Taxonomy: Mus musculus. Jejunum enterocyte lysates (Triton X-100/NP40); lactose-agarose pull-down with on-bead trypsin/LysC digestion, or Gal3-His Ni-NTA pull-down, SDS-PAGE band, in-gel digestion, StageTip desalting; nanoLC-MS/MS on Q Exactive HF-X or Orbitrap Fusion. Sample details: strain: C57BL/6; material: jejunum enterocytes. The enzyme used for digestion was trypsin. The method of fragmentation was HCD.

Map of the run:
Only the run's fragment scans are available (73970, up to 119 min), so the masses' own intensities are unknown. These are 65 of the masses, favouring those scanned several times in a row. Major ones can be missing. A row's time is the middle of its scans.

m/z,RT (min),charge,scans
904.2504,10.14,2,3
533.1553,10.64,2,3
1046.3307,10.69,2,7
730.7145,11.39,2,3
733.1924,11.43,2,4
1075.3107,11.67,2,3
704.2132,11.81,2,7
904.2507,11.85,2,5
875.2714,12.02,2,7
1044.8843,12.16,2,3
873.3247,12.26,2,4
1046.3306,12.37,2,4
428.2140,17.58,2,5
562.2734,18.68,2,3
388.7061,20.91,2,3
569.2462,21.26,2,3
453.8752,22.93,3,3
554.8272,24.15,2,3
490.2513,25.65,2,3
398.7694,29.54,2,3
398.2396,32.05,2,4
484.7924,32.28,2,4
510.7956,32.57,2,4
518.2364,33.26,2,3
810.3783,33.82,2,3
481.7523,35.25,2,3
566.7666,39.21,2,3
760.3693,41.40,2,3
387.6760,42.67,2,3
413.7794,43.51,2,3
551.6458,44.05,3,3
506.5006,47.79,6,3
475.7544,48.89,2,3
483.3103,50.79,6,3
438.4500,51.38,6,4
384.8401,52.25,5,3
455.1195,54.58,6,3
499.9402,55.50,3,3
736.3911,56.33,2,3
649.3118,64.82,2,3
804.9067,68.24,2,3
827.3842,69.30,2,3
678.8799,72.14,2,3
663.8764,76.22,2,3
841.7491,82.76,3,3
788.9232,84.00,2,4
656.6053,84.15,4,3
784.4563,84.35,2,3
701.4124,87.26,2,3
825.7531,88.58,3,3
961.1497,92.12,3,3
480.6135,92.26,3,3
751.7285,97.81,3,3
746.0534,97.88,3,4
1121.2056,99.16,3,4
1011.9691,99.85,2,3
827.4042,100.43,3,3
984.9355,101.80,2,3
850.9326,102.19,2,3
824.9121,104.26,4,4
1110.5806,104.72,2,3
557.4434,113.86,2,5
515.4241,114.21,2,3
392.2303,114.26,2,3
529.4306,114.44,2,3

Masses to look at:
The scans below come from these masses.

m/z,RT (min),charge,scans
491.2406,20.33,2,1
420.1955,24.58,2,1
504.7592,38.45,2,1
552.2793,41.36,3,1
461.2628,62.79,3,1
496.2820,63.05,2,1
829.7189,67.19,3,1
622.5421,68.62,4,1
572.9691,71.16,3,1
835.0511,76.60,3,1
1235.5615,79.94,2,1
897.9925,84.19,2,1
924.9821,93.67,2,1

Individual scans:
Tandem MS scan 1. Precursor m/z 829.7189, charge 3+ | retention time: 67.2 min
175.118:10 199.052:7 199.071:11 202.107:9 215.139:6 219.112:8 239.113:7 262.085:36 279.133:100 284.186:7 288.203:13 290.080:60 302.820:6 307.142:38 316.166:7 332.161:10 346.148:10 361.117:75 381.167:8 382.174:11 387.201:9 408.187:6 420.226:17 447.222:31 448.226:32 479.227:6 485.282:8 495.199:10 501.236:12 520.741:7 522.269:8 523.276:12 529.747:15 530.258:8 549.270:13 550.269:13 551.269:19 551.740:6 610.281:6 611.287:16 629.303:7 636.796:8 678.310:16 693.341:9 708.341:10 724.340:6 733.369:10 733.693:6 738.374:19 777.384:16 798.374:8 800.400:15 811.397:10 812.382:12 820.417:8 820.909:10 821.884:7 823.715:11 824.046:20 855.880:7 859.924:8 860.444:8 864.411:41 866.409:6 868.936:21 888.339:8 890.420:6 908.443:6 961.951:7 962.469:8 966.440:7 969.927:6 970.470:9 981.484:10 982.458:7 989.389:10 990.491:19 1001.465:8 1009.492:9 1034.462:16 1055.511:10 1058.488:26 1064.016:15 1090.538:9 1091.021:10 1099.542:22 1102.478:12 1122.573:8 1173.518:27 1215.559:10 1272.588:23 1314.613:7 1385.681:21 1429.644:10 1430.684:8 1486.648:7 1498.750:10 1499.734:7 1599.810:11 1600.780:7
Likeliest peptide: C(+57.02)EAFGWHTIIVDGHSVEELC(+57.02)K (99%)
Explained peaks: {"y3-NH3(2+)": 202.107, "internal TI": 215.139, "internal AF": 219.112, "internal HT": 239.113, "a2": 262.085, "b2": 290.080, "y2": 307.142, "b3": 361.117, "internal GWH": 381.167, "y3": 420.226, "b8(2+)": 495.199, "y8(2+)": 501.236, "y9-H2O(2+)": 520.741, "y9(2+)": 529.747, "y4": 549.270, "b9(2+)": 551.740, "y11(2+)": 636.796, "y5": 678.310, "y12(2+)": 693.341, "y6": 777.384, "y14(2+)": 800.400, "b14(2+)": 812.382, "parent-H2O(3+)": 823.715, "parent-NH3(3+)": 824.046, "b15(2+)": 855.880, "y15-H2O(2+)": 859.924, "y7": 864.411, "y15(2+)": 868.936, "b7": 888.339, "b17(2+)": 969.927, "y17-H2O(2+)": 981.484, "b8": 989.389, "y17(2+)": 990.491, "y8": 1001.465, "b18(2+)": 1034.462, "y18-NH3(2+)": 1055.511, "y9": 1058.488, "y18(2+)": 1064.016, "y19-H2O(2+)": 1090.538, "b19(2+)": 1091.021, "y19(2+)": 1099.542, "b9": 1102.478, "y10": 1173.518, "b10": 1215.559, "y11": 1272.588, "b11": 1314.613, "y12": 1385.681, "b12": 1429.644, "y13": 1498.750, "y14": 1599.810}

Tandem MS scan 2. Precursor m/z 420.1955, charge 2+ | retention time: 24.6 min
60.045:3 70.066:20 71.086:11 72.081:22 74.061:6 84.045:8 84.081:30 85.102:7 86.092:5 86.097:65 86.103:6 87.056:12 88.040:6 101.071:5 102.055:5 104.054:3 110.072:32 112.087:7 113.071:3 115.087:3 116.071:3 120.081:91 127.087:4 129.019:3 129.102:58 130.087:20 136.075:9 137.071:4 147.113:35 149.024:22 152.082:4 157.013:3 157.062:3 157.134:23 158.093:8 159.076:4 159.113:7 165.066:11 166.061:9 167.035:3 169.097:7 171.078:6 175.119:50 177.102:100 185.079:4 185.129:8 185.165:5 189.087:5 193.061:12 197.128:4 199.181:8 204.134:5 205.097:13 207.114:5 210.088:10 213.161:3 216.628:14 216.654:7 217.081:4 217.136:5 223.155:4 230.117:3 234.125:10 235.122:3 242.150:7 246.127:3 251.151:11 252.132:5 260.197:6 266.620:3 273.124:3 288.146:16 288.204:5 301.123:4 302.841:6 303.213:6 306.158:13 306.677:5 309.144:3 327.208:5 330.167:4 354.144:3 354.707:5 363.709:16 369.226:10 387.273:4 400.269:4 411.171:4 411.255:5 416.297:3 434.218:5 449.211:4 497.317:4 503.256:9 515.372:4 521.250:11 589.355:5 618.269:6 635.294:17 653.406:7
Likeliest peptide: GFNSQMR (98%)
Explained peaks: {"S immonium": 60.045, "Q-NH3 immonium": 84.045, "N immonium": 87.056, "Q immonium": 101.071, "M immonium": 104.054, "R-NH3 immonium": 112.087, "F immonium": 120.081, "y1-NH3": 158.093, "y1": 175.119, "a2": 177.102, "b2": 205.097, "y2": 306.158, "y5-H2O(2+)": 309.144, "y3": 434.218, "y4": 521.250, "y5-NH3": 618.269, "y5": 635.294}

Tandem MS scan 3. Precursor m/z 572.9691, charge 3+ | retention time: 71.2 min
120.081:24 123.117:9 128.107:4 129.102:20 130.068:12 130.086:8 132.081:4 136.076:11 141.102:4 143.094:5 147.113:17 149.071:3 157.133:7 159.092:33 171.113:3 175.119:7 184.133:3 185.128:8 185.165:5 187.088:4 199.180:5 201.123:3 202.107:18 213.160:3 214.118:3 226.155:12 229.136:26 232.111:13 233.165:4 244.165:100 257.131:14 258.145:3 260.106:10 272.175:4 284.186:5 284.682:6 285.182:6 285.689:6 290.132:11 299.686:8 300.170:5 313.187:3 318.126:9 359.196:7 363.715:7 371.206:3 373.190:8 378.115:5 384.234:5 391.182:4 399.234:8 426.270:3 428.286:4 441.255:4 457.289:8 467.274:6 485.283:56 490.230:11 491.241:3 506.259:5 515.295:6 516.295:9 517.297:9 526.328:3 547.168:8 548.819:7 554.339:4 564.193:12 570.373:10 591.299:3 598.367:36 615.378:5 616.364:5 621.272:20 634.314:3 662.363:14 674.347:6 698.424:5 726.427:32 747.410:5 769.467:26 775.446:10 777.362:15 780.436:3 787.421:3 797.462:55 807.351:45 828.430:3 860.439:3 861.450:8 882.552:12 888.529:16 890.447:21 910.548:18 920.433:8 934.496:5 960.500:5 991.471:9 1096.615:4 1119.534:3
Likeliest peptide: RINTLQAIWMMDPK (99%)
Explained peaks: {"y1-H2O": 129.102, "y1-NH3": 130.086, "y1": 147.113, "internal AI-CO": 157.133, "W immonium": 159.092, "internal AI": 185.128, "y2-H2O": 226.155, "y2": 244.165, "internal IW-CO": 272.175, "internal WM-CO": 290.132, "b5(2+)": 299.686, "internal IW": 300.170, "internal LQA": 313.187, "internal WM": 318.126, "y3": 359.196, "b6(2+)": 363.715, "internal AIW": 371.206, "internal MMD": 378.115, "b3": 384.234, "b7(2+)": 399.234, "internal LQAI": 426.270, "a4": 457.289, "b4-H2O": 467.274, "b4": 485.283, "y4": 490.230, "b9(2+)": 548.819, "internal WMMD": 564.193, "a5": 570.373, "b5": 598.367, "y5": 621.272, "b6": 726.427, "a7": 769.467, "b7-NH3": 780.436, "b7": 797.462, "y6": 807.351, "a8": 882.552, "b8": 910.548, "y7": 920.433, "y8": 991.471, "b9": 1096.615, "y9": 1119.534}

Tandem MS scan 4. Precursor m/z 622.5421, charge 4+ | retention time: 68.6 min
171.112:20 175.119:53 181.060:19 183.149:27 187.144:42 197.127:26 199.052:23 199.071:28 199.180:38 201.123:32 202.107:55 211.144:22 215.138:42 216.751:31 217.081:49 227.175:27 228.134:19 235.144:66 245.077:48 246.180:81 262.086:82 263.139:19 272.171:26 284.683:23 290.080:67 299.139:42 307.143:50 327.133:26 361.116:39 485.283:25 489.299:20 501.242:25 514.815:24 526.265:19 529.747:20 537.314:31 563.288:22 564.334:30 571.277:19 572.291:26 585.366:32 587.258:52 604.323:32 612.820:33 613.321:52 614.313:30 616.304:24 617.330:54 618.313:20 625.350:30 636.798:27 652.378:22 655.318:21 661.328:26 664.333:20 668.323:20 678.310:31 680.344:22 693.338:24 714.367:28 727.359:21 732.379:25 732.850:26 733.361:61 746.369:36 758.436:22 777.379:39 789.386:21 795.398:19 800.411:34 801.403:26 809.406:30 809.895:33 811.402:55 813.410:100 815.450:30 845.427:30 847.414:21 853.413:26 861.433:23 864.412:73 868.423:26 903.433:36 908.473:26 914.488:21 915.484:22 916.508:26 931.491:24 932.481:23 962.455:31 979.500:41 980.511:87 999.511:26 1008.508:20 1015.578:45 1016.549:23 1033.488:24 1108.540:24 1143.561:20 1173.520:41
Same neutral mass as scan 1, at another charge. Shared peaks include that scan's y6, y7, y8(2+), y9(2+), y10, y11(2+), y12(2+) and y14(2+).
Likeliest peptide: C(+57.02)EAFGWHTIIVDGHSVEELC(+57.02)K (99%)
Explained peaks: {"y3-NH3(2+)": 202.107, "a2": 262.086, "b2": 290.080, "y2": 307.143, "b3": 361.116, "y8(2+)": 501.242, "y9(2+)": 529.747, "y10(2+)": 587.258, "y11(2+)": 636.798, "y5": 678.310, "y12(2+)": 693.338, "y19(3+)": 733.361, "y6": 777.379, "y14(2+)": 800.411, "y7": 864.412, "y10": 1173.520}

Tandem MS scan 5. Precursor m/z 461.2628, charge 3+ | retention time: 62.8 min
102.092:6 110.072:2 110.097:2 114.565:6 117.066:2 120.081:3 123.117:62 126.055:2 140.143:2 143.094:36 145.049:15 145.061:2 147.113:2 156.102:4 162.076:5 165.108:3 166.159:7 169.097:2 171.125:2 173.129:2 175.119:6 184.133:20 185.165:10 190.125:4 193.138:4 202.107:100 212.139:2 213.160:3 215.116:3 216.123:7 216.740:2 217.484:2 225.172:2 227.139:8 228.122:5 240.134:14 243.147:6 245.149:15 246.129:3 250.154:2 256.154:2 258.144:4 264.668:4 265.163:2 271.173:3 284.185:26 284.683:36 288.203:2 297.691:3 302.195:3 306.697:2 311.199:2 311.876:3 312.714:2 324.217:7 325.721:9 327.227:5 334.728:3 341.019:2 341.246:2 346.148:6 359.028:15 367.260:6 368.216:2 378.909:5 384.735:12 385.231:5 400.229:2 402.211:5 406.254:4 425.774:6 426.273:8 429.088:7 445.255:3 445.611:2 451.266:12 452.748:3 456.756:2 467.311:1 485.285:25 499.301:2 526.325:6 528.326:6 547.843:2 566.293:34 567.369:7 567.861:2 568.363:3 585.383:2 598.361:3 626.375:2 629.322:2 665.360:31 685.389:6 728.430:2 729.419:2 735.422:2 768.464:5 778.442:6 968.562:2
Likeliest peptide: LVFTWHVVPQR (90%)
Explained peaks: {"H immonium": 110.072, "F immonium": 120.081, "y1": 175.119, "a2": 185.165, "b2": 213.160, "y4(2+)": 250.154, "y6(2+)": 368.216, "y3": 400.229, "y7-NH3(2+)": 452.748, "y4": 499.301, "y5": 598.361, "y6": 735.422}
Probably co-isolated: GSLVDYLR [z=2] - b2 145.061, b3 258.144, y2 288.203, y3 451.266, y4 566.293, y5 665.360, y6 778.442

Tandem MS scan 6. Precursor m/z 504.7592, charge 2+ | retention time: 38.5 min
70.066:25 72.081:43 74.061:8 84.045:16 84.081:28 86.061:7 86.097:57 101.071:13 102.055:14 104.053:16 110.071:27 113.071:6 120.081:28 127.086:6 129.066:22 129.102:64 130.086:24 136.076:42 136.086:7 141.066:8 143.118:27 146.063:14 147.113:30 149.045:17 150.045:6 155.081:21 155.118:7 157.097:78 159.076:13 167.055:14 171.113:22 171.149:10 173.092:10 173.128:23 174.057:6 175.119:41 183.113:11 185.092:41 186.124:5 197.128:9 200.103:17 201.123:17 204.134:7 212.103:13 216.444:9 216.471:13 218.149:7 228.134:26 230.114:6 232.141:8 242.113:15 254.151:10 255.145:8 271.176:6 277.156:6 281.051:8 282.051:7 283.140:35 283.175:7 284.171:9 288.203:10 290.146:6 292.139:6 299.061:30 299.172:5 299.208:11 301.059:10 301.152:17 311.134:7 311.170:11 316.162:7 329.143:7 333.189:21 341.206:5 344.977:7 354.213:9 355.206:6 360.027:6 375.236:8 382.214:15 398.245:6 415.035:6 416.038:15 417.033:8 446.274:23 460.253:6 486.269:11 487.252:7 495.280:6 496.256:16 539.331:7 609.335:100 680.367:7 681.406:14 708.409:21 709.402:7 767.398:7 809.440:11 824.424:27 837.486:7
Likeliest peptide: (+26.02)-SAGSALYASR (80%); alternatively anything else (20%)
Explained peaks: {"a1": 86.061, "L/I immonium": 86.097, "Y immonium": 136.076, "a2": 157.097, "y1": 175.119, "b2": 185.092, "b3": 242.113, "a4": 301.152, "b4-H2O": 311.134, "y3-NH3": 316.162, "b4": 329.143, "y3": 333.189, "y4": 496.256, "y5": 609.335, "y6": 680.367, "y7": 767.398, "y8": 824.424}

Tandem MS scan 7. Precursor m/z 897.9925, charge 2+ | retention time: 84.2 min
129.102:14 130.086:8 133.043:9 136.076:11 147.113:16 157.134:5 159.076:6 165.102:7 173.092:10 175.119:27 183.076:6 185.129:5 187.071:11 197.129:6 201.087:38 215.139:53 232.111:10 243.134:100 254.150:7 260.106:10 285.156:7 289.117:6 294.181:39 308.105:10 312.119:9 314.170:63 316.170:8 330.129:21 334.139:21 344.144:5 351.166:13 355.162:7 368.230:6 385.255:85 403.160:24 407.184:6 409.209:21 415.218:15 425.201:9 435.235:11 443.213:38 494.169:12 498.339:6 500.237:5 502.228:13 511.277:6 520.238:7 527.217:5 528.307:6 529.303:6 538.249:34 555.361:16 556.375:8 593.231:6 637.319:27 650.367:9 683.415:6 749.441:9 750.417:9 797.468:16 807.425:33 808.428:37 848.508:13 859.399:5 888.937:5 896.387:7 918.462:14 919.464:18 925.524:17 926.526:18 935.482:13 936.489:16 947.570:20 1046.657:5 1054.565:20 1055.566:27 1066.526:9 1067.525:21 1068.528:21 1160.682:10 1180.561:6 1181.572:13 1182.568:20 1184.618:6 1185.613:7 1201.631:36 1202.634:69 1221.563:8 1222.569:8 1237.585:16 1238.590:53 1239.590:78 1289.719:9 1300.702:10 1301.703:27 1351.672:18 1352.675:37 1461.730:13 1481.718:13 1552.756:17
Likeliest peptide: ALSAYENVVVVAIQYR (90%)
Explained peaks: {"Y immonium": 136.076, "a2": 157.134, "y1": 175.119, "b2": 185.129, "b3-H2O": 254.150, "y5": 650.367, "y6": 749.441, "y7": 848.508, "y8": 947.570, "y10": 1160.682, "y11": 1289.719}
Probably co-isolated: LEAELGNMQGLVEDFK [z=2] - y1 147.113, b2 243.134, y2 294.181, b3 314.170, y3 409.209, b4 443.213, y4 538.249, y5 637.319, y7 807.425, y8 935.482, y9 1066.526, y11 1237.585

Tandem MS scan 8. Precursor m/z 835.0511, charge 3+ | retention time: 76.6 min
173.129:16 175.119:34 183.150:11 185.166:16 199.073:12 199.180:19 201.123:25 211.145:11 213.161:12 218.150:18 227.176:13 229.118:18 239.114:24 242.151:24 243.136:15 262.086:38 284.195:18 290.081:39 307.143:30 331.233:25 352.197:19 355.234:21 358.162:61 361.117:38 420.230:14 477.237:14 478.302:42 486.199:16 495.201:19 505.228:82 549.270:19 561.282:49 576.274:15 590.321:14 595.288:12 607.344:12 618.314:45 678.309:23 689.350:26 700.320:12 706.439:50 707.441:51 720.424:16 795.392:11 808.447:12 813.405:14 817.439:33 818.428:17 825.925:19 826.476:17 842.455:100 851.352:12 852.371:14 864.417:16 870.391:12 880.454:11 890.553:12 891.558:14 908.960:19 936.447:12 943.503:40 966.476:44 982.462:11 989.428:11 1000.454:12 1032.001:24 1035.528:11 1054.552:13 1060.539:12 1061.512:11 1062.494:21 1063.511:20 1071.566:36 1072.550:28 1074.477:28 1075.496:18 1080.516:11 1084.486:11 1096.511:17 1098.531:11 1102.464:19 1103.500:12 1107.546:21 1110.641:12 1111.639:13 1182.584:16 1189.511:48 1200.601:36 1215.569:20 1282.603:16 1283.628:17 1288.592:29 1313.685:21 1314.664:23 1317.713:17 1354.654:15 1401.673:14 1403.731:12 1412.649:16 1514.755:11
Relative to scan 4, this peptide measures about 15.99 Da heavier. Recurring here: scan 4's b2, b3, y2, y5 and y7. Moved by the same mass: scan 4's y10 to 1189.511.
Likeliest peptide: C(+57.02)EAFGWHTIIVDGH(+15.99)SVEELC(+57.02)K (75%); alternatively anything else (25%)
Explained peaks: {"a2": 262.086, "b2": 290.081, "y2": 307.143, "internal HTI": 352.197, "internal VEE": 358.162, "b3": 361.117, "y3": 420.230, "b8-H2O(2+)": 486.199, "b8(2+)": 495.201, "y4": 549.270, "y5": 678.309, "y7": 864.417, "y8-NH3": 1000.454, "y18-NH3(2+)": 1063.511, "y9": 1074.477, "b9-H2O": 1084.486, "y19-H2O(2+)": 1098.531, "b9": 1102.464, "y19(2+)": 1107.546, "y10": 1189.511, "b10": 1215.569, "y11": 1288.592, "y12": 1401.673, "y13": 1514.755}

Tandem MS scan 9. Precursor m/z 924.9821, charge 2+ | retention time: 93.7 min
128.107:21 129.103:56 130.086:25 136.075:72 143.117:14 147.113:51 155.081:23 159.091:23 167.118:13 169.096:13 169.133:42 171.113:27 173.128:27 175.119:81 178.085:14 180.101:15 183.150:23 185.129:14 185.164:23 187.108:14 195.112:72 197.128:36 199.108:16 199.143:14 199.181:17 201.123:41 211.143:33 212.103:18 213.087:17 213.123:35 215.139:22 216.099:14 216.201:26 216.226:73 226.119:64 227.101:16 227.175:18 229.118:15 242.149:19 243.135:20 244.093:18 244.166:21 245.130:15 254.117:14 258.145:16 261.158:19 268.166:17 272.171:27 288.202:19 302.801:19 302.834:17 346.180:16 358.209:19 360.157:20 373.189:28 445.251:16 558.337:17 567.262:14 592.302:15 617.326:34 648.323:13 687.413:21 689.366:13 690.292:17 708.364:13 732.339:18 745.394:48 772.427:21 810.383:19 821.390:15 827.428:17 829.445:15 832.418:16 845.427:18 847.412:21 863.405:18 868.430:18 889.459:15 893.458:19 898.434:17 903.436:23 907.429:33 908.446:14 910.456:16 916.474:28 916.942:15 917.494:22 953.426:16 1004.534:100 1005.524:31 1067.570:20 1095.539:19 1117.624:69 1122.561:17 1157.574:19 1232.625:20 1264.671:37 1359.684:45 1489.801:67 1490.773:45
Likeliest peptide: (+42.01)-LGM(+15.99)PQFLSTEAQSLLR (75%); alternatively anything else (25%)
Explained peaks: {"a1": 128.107, "y1": 175.119, "a2": 185.129, "b2-H2O": 195.112, "b2": 213.123, "y2": 288.202, "b3": 360.157, "internal PQF": 373.189, "b5-H2O": 567.262, "y6": 687.413, "b6": 732.339, "y13(2+)": 745.394, "b7": 845.427, "parent-NH3(2+)": 916.474, "y8": 917.494, "y9": 1004.534, "y10": 1117.624, "y11": 1264.671, "y13": 1489.801}

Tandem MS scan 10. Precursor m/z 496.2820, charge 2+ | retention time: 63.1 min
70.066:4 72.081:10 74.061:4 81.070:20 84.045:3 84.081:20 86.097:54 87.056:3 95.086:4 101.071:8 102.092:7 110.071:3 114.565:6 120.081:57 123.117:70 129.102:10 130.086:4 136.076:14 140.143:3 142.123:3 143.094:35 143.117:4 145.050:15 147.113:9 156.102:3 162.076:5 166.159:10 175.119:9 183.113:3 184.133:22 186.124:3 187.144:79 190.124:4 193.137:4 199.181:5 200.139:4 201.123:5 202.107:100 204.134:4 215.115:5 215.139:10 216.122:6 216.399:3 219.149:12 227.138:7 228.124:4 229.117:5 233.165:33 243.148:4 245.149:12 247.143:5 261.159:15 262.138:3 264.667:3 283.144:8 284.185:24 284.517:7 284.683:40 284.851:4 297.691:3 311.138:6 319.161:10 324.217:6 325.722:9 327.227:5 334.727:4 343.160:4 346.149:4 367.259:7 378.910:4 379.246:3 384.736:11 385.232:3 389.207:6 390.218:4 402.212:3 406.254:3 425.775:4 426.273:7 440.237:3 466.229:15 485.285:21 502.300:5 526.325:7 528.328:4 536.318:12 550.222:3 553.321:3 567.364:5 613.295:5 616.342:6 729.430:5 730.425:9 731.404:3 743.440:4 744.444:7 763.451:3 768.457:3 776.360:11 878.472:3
Likeliest peptide: LDNIFLTR (30%); alternatively anything else (70%)
Explained peaks: {"T immonium": 74.061, "L/I immonium": 86.097, "N immonium": 87.056, "F immonium": 120.081, "y1": 175.119, "a2": 201.123, "b2": 229.117, "b3": 343.160, "y4": 536.318, "y6": 763.451, "y7": 878.472}
Probably co-isolated: TIYFFGDK [z=2] - y1 147.113, b2 215.139, y2 262.138, y3 319.161, y4 466.229, y5 613.295, y6 776.360

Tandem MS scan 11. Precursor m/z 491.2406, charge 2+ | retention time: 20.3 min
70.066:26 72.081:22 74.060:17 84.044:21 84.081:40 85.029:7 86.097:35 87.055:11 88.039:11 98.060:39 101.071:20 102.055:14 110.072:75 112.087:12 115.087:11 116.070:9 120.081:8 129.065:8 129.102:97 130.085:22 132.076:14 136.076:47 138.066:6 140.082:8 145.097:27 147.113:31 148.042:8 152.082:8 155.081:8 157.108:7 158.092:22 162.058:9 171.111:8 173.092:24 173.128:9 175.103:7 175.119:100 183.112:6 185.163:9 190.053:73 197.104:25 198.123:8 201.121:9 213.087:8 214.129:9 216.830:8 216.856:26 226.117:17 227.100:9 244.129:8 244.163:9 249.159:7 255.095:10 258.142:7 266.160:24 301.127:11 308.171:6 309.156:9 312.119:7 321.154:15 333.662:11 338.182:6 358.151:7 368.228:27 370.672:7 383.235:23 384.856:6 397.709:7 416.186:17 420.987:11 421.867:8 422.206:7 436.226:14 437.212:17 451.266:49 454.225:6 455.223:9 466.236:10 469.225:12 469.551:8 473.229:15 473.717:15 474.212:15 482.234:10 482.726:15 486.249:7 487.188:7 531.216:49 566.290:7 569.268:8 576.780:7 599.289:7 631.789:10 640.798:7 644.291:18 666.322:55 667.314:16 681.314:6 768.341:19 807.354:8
Likeliest peptide: GRSDDIYR (99%)
Explained peaks: {"L/I immonium": 86.097, "D immonium": 88.039, "R-NH3 immonium": 112.087, "Y immonium": 136.076, "y1-H2O": 157.108, "y1-NH3": 158.092, "y1": 175.119, "b2-NH3": 197.104, "b2": 214.129, "y2-NH3": 321.154, "y2": 338.182, "b4": 416.186, "y3": 451.266, "y7-NH3(2+)": 454.225, "parent-H2O(2+)": 482.234, "parent-NH3(2+)": 482.726, "b5": 531.216, "y4": 566.290, "b6": 644.291, "y5": 681.314, "y6": 768.341, "b7": 807.354}

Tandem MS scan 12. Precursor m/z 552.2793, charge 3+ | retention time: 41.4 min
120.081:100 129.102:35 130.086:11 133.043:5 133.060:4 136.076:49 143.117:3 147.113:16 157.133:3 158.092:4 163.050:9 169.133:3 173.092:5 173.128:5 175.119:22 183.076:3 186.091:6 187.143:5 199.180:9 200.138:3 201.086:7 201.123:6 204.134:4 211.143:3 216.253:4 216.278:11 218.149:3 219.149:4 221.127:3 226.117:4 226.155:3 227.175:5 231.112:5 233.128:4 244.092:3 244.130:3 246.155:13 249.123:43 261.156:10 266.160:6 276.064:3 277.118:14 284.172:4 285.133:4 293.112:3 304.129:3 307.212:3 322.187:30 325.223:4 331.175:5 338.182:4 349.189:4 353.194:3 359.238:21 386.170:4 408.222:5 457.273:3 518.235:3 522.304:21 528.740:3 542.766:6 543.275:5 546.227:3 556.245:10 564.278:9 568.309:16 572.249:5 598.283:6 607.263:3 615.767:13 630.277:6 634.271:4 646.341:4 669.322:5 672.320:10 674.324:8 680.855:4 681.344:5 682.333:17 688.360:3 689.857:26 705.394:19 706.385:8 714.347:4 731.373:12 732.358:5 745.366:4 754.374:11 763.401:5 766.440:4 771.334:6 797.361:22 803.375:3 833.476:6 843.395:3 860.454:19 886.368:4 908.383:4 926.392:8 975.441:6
Likeliest peptide: FESSFSHKPSLFNK (99%)
Explained peaks: {"F immonium": 120.081, "y1-H2O": 129.102, "y1-NH3": 130.086, "y1": 147.113, "y2-NH3": 244.130, "a2": 249.123, "y2": 261.156, "b2": 277.118, "y6(2+)": 353.194, "y3": 408.222, "y11(2+)": 646.341, "y12-H2O(2+)": 680.855, "y12-NH3(2+)": 681.344, "y6-NH3": 688.360, "y12(2+)": 689.857, "y6": 705.394, "y13-H2O(2+)": 745.366, "y13(2+)": 754.374, "y7": 833.476}

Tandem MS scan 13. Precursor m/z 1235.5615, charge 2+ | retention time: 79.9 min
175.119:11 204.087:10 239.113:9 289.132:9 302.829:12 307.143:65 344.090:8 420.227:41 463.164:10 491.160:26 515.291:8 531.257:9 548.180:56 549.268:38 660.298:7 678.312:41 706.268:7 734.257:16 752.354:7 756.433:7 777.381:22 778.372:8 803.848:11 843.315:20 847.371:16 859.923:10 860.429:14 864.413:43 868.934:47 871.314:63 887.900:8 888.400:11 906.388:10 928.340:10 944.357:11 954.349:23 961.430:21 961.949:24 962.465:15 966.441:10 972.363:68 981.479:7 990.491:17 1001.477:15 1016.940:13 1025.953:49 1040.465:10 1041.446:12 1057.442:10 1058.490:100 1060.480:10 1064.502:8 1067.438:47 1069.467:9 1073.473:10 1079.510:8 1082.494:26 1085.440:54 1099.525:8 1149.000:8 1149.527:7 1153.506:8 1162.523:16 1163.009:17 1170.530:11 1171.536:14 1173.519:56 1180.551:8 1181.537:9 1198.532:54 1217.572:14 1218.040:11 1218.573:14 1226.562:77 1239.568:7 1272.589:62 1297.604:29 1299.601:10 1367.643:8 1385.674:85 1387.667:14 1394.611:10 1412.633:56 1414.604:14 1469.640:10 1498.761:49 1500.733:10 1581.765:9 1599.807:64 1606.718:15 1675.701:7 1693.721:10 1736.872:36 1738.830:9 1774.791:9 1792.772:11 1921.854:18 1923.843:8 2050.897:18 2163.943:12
Relative to scan 1, this peptide measures about 17.03 Da lighter. The peaks in common include scan 1's y10, y11, y12, y13, y14, y15(2+), y17(2+) and y19(2+). Shifted by that mass: that scan's b3 to 344.090, b7 to 871.314, b8 to 972.363, b9 to 1085.440, b10 to 1198.532.
Likeliest peptide: C(+39.99)EAFGWHTIIVDGHSVEELC(+57.02)K (70%); alternatively anything else (30%)
Explained peaks: {"internal HT": 239.113, "y2-H2O": 289.132, "y2": 307.143, "b3": 344.090, "y3": 420.227, "a4": 463.164, "b4": 491.160, "y4-H2O": 531.257, "b5": 548.180, "y4": 549.268, "y5-H2O": 660.298, "y5": 678.312, "a6": 706.268, "b6": 734.257, "y6": 777.381, "b14(2+)": 803.848, "b15(2+)": 847.371, "y15-H2O(2+)": 859.923, "y15-NH3(2+)": 860.429, "y7": 864.413, "y15(2+)": 868.934, "b7": 871.314, "b16-H2O(2+)": 887.900, "b16-H2O(2+) 13C": 888.400, "b8-H2O": 954.349, "b17(2+)": 961.430, "b8": 972.363, "y17-H2O(2+)": 981.479, "y17(2+)": 990.491, "y8": 1001.477, "b18-H2O(2+)": 1016.940, "b18(2+)": 1025.953, "y9-H2O": 1040.465, "y9": 1058.490, "b9-H2O": 1067.438, "b19-H2O(2+)": 1073.473, "b19(2+)": 1082.494, "b9": 1085.440, "y19(2+)": 1099.525, "b20-H2O(2+)": 1153.506, "b20(2+)": 1162.523, "y10": 1173.519, "b10": 1198.532, "parent-H2O(2+)": 1226.562, "y11": 1272.589, "b11": 1297.604, "y12-H2O": 1367.643, "y12": 1385.674, "b12-H2O": 1394.611, "b12": 1412.633, "b13": 1469.640, "y13": 1498.761, "y14": 1599.807, "b14": 1606.718, "b15": 1693.721, "y15": 1736.872, "b16-H2O": 1774.791, "b17": 1921.854, "b18": 2050.897}

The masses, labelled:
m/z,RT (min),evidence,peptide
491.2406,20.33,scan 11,GRSDDIYR
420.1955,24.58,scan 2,GFNSQMR
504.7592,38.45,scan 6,(+26.02)-SAGSALYASR (uncertain)
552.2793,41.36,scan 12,FESSFSHKPSLFNK
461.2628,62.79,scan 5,LVFTWHVVPQR
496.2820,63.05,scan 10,LDNIFLTR (only a guess)
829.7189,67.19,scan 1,C(+57.02)EAFGWHTIIVDGHSVEELC(+57.02)K
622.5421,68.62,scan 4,C(+57.02)EAFGWHTIIVDGHSVEELC(+57.02)K
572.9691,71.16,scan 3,RINTLQAIWMMDPK
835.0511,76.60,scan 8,C(+57.02)EAFGWHTIIVDGH(+15.99)SVEELC(+57.02)K (uncertain)
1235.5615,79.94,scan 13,C(+39.99)EAFGWHTIIVDGHSVEELC(+57.02)K (uncertain)
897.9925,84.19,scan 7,ALSAYENVVVVAIQYR
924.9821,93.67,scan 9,(+42.01)-LGM(+15.99)PQFLSTEAQSLLR (uncertain)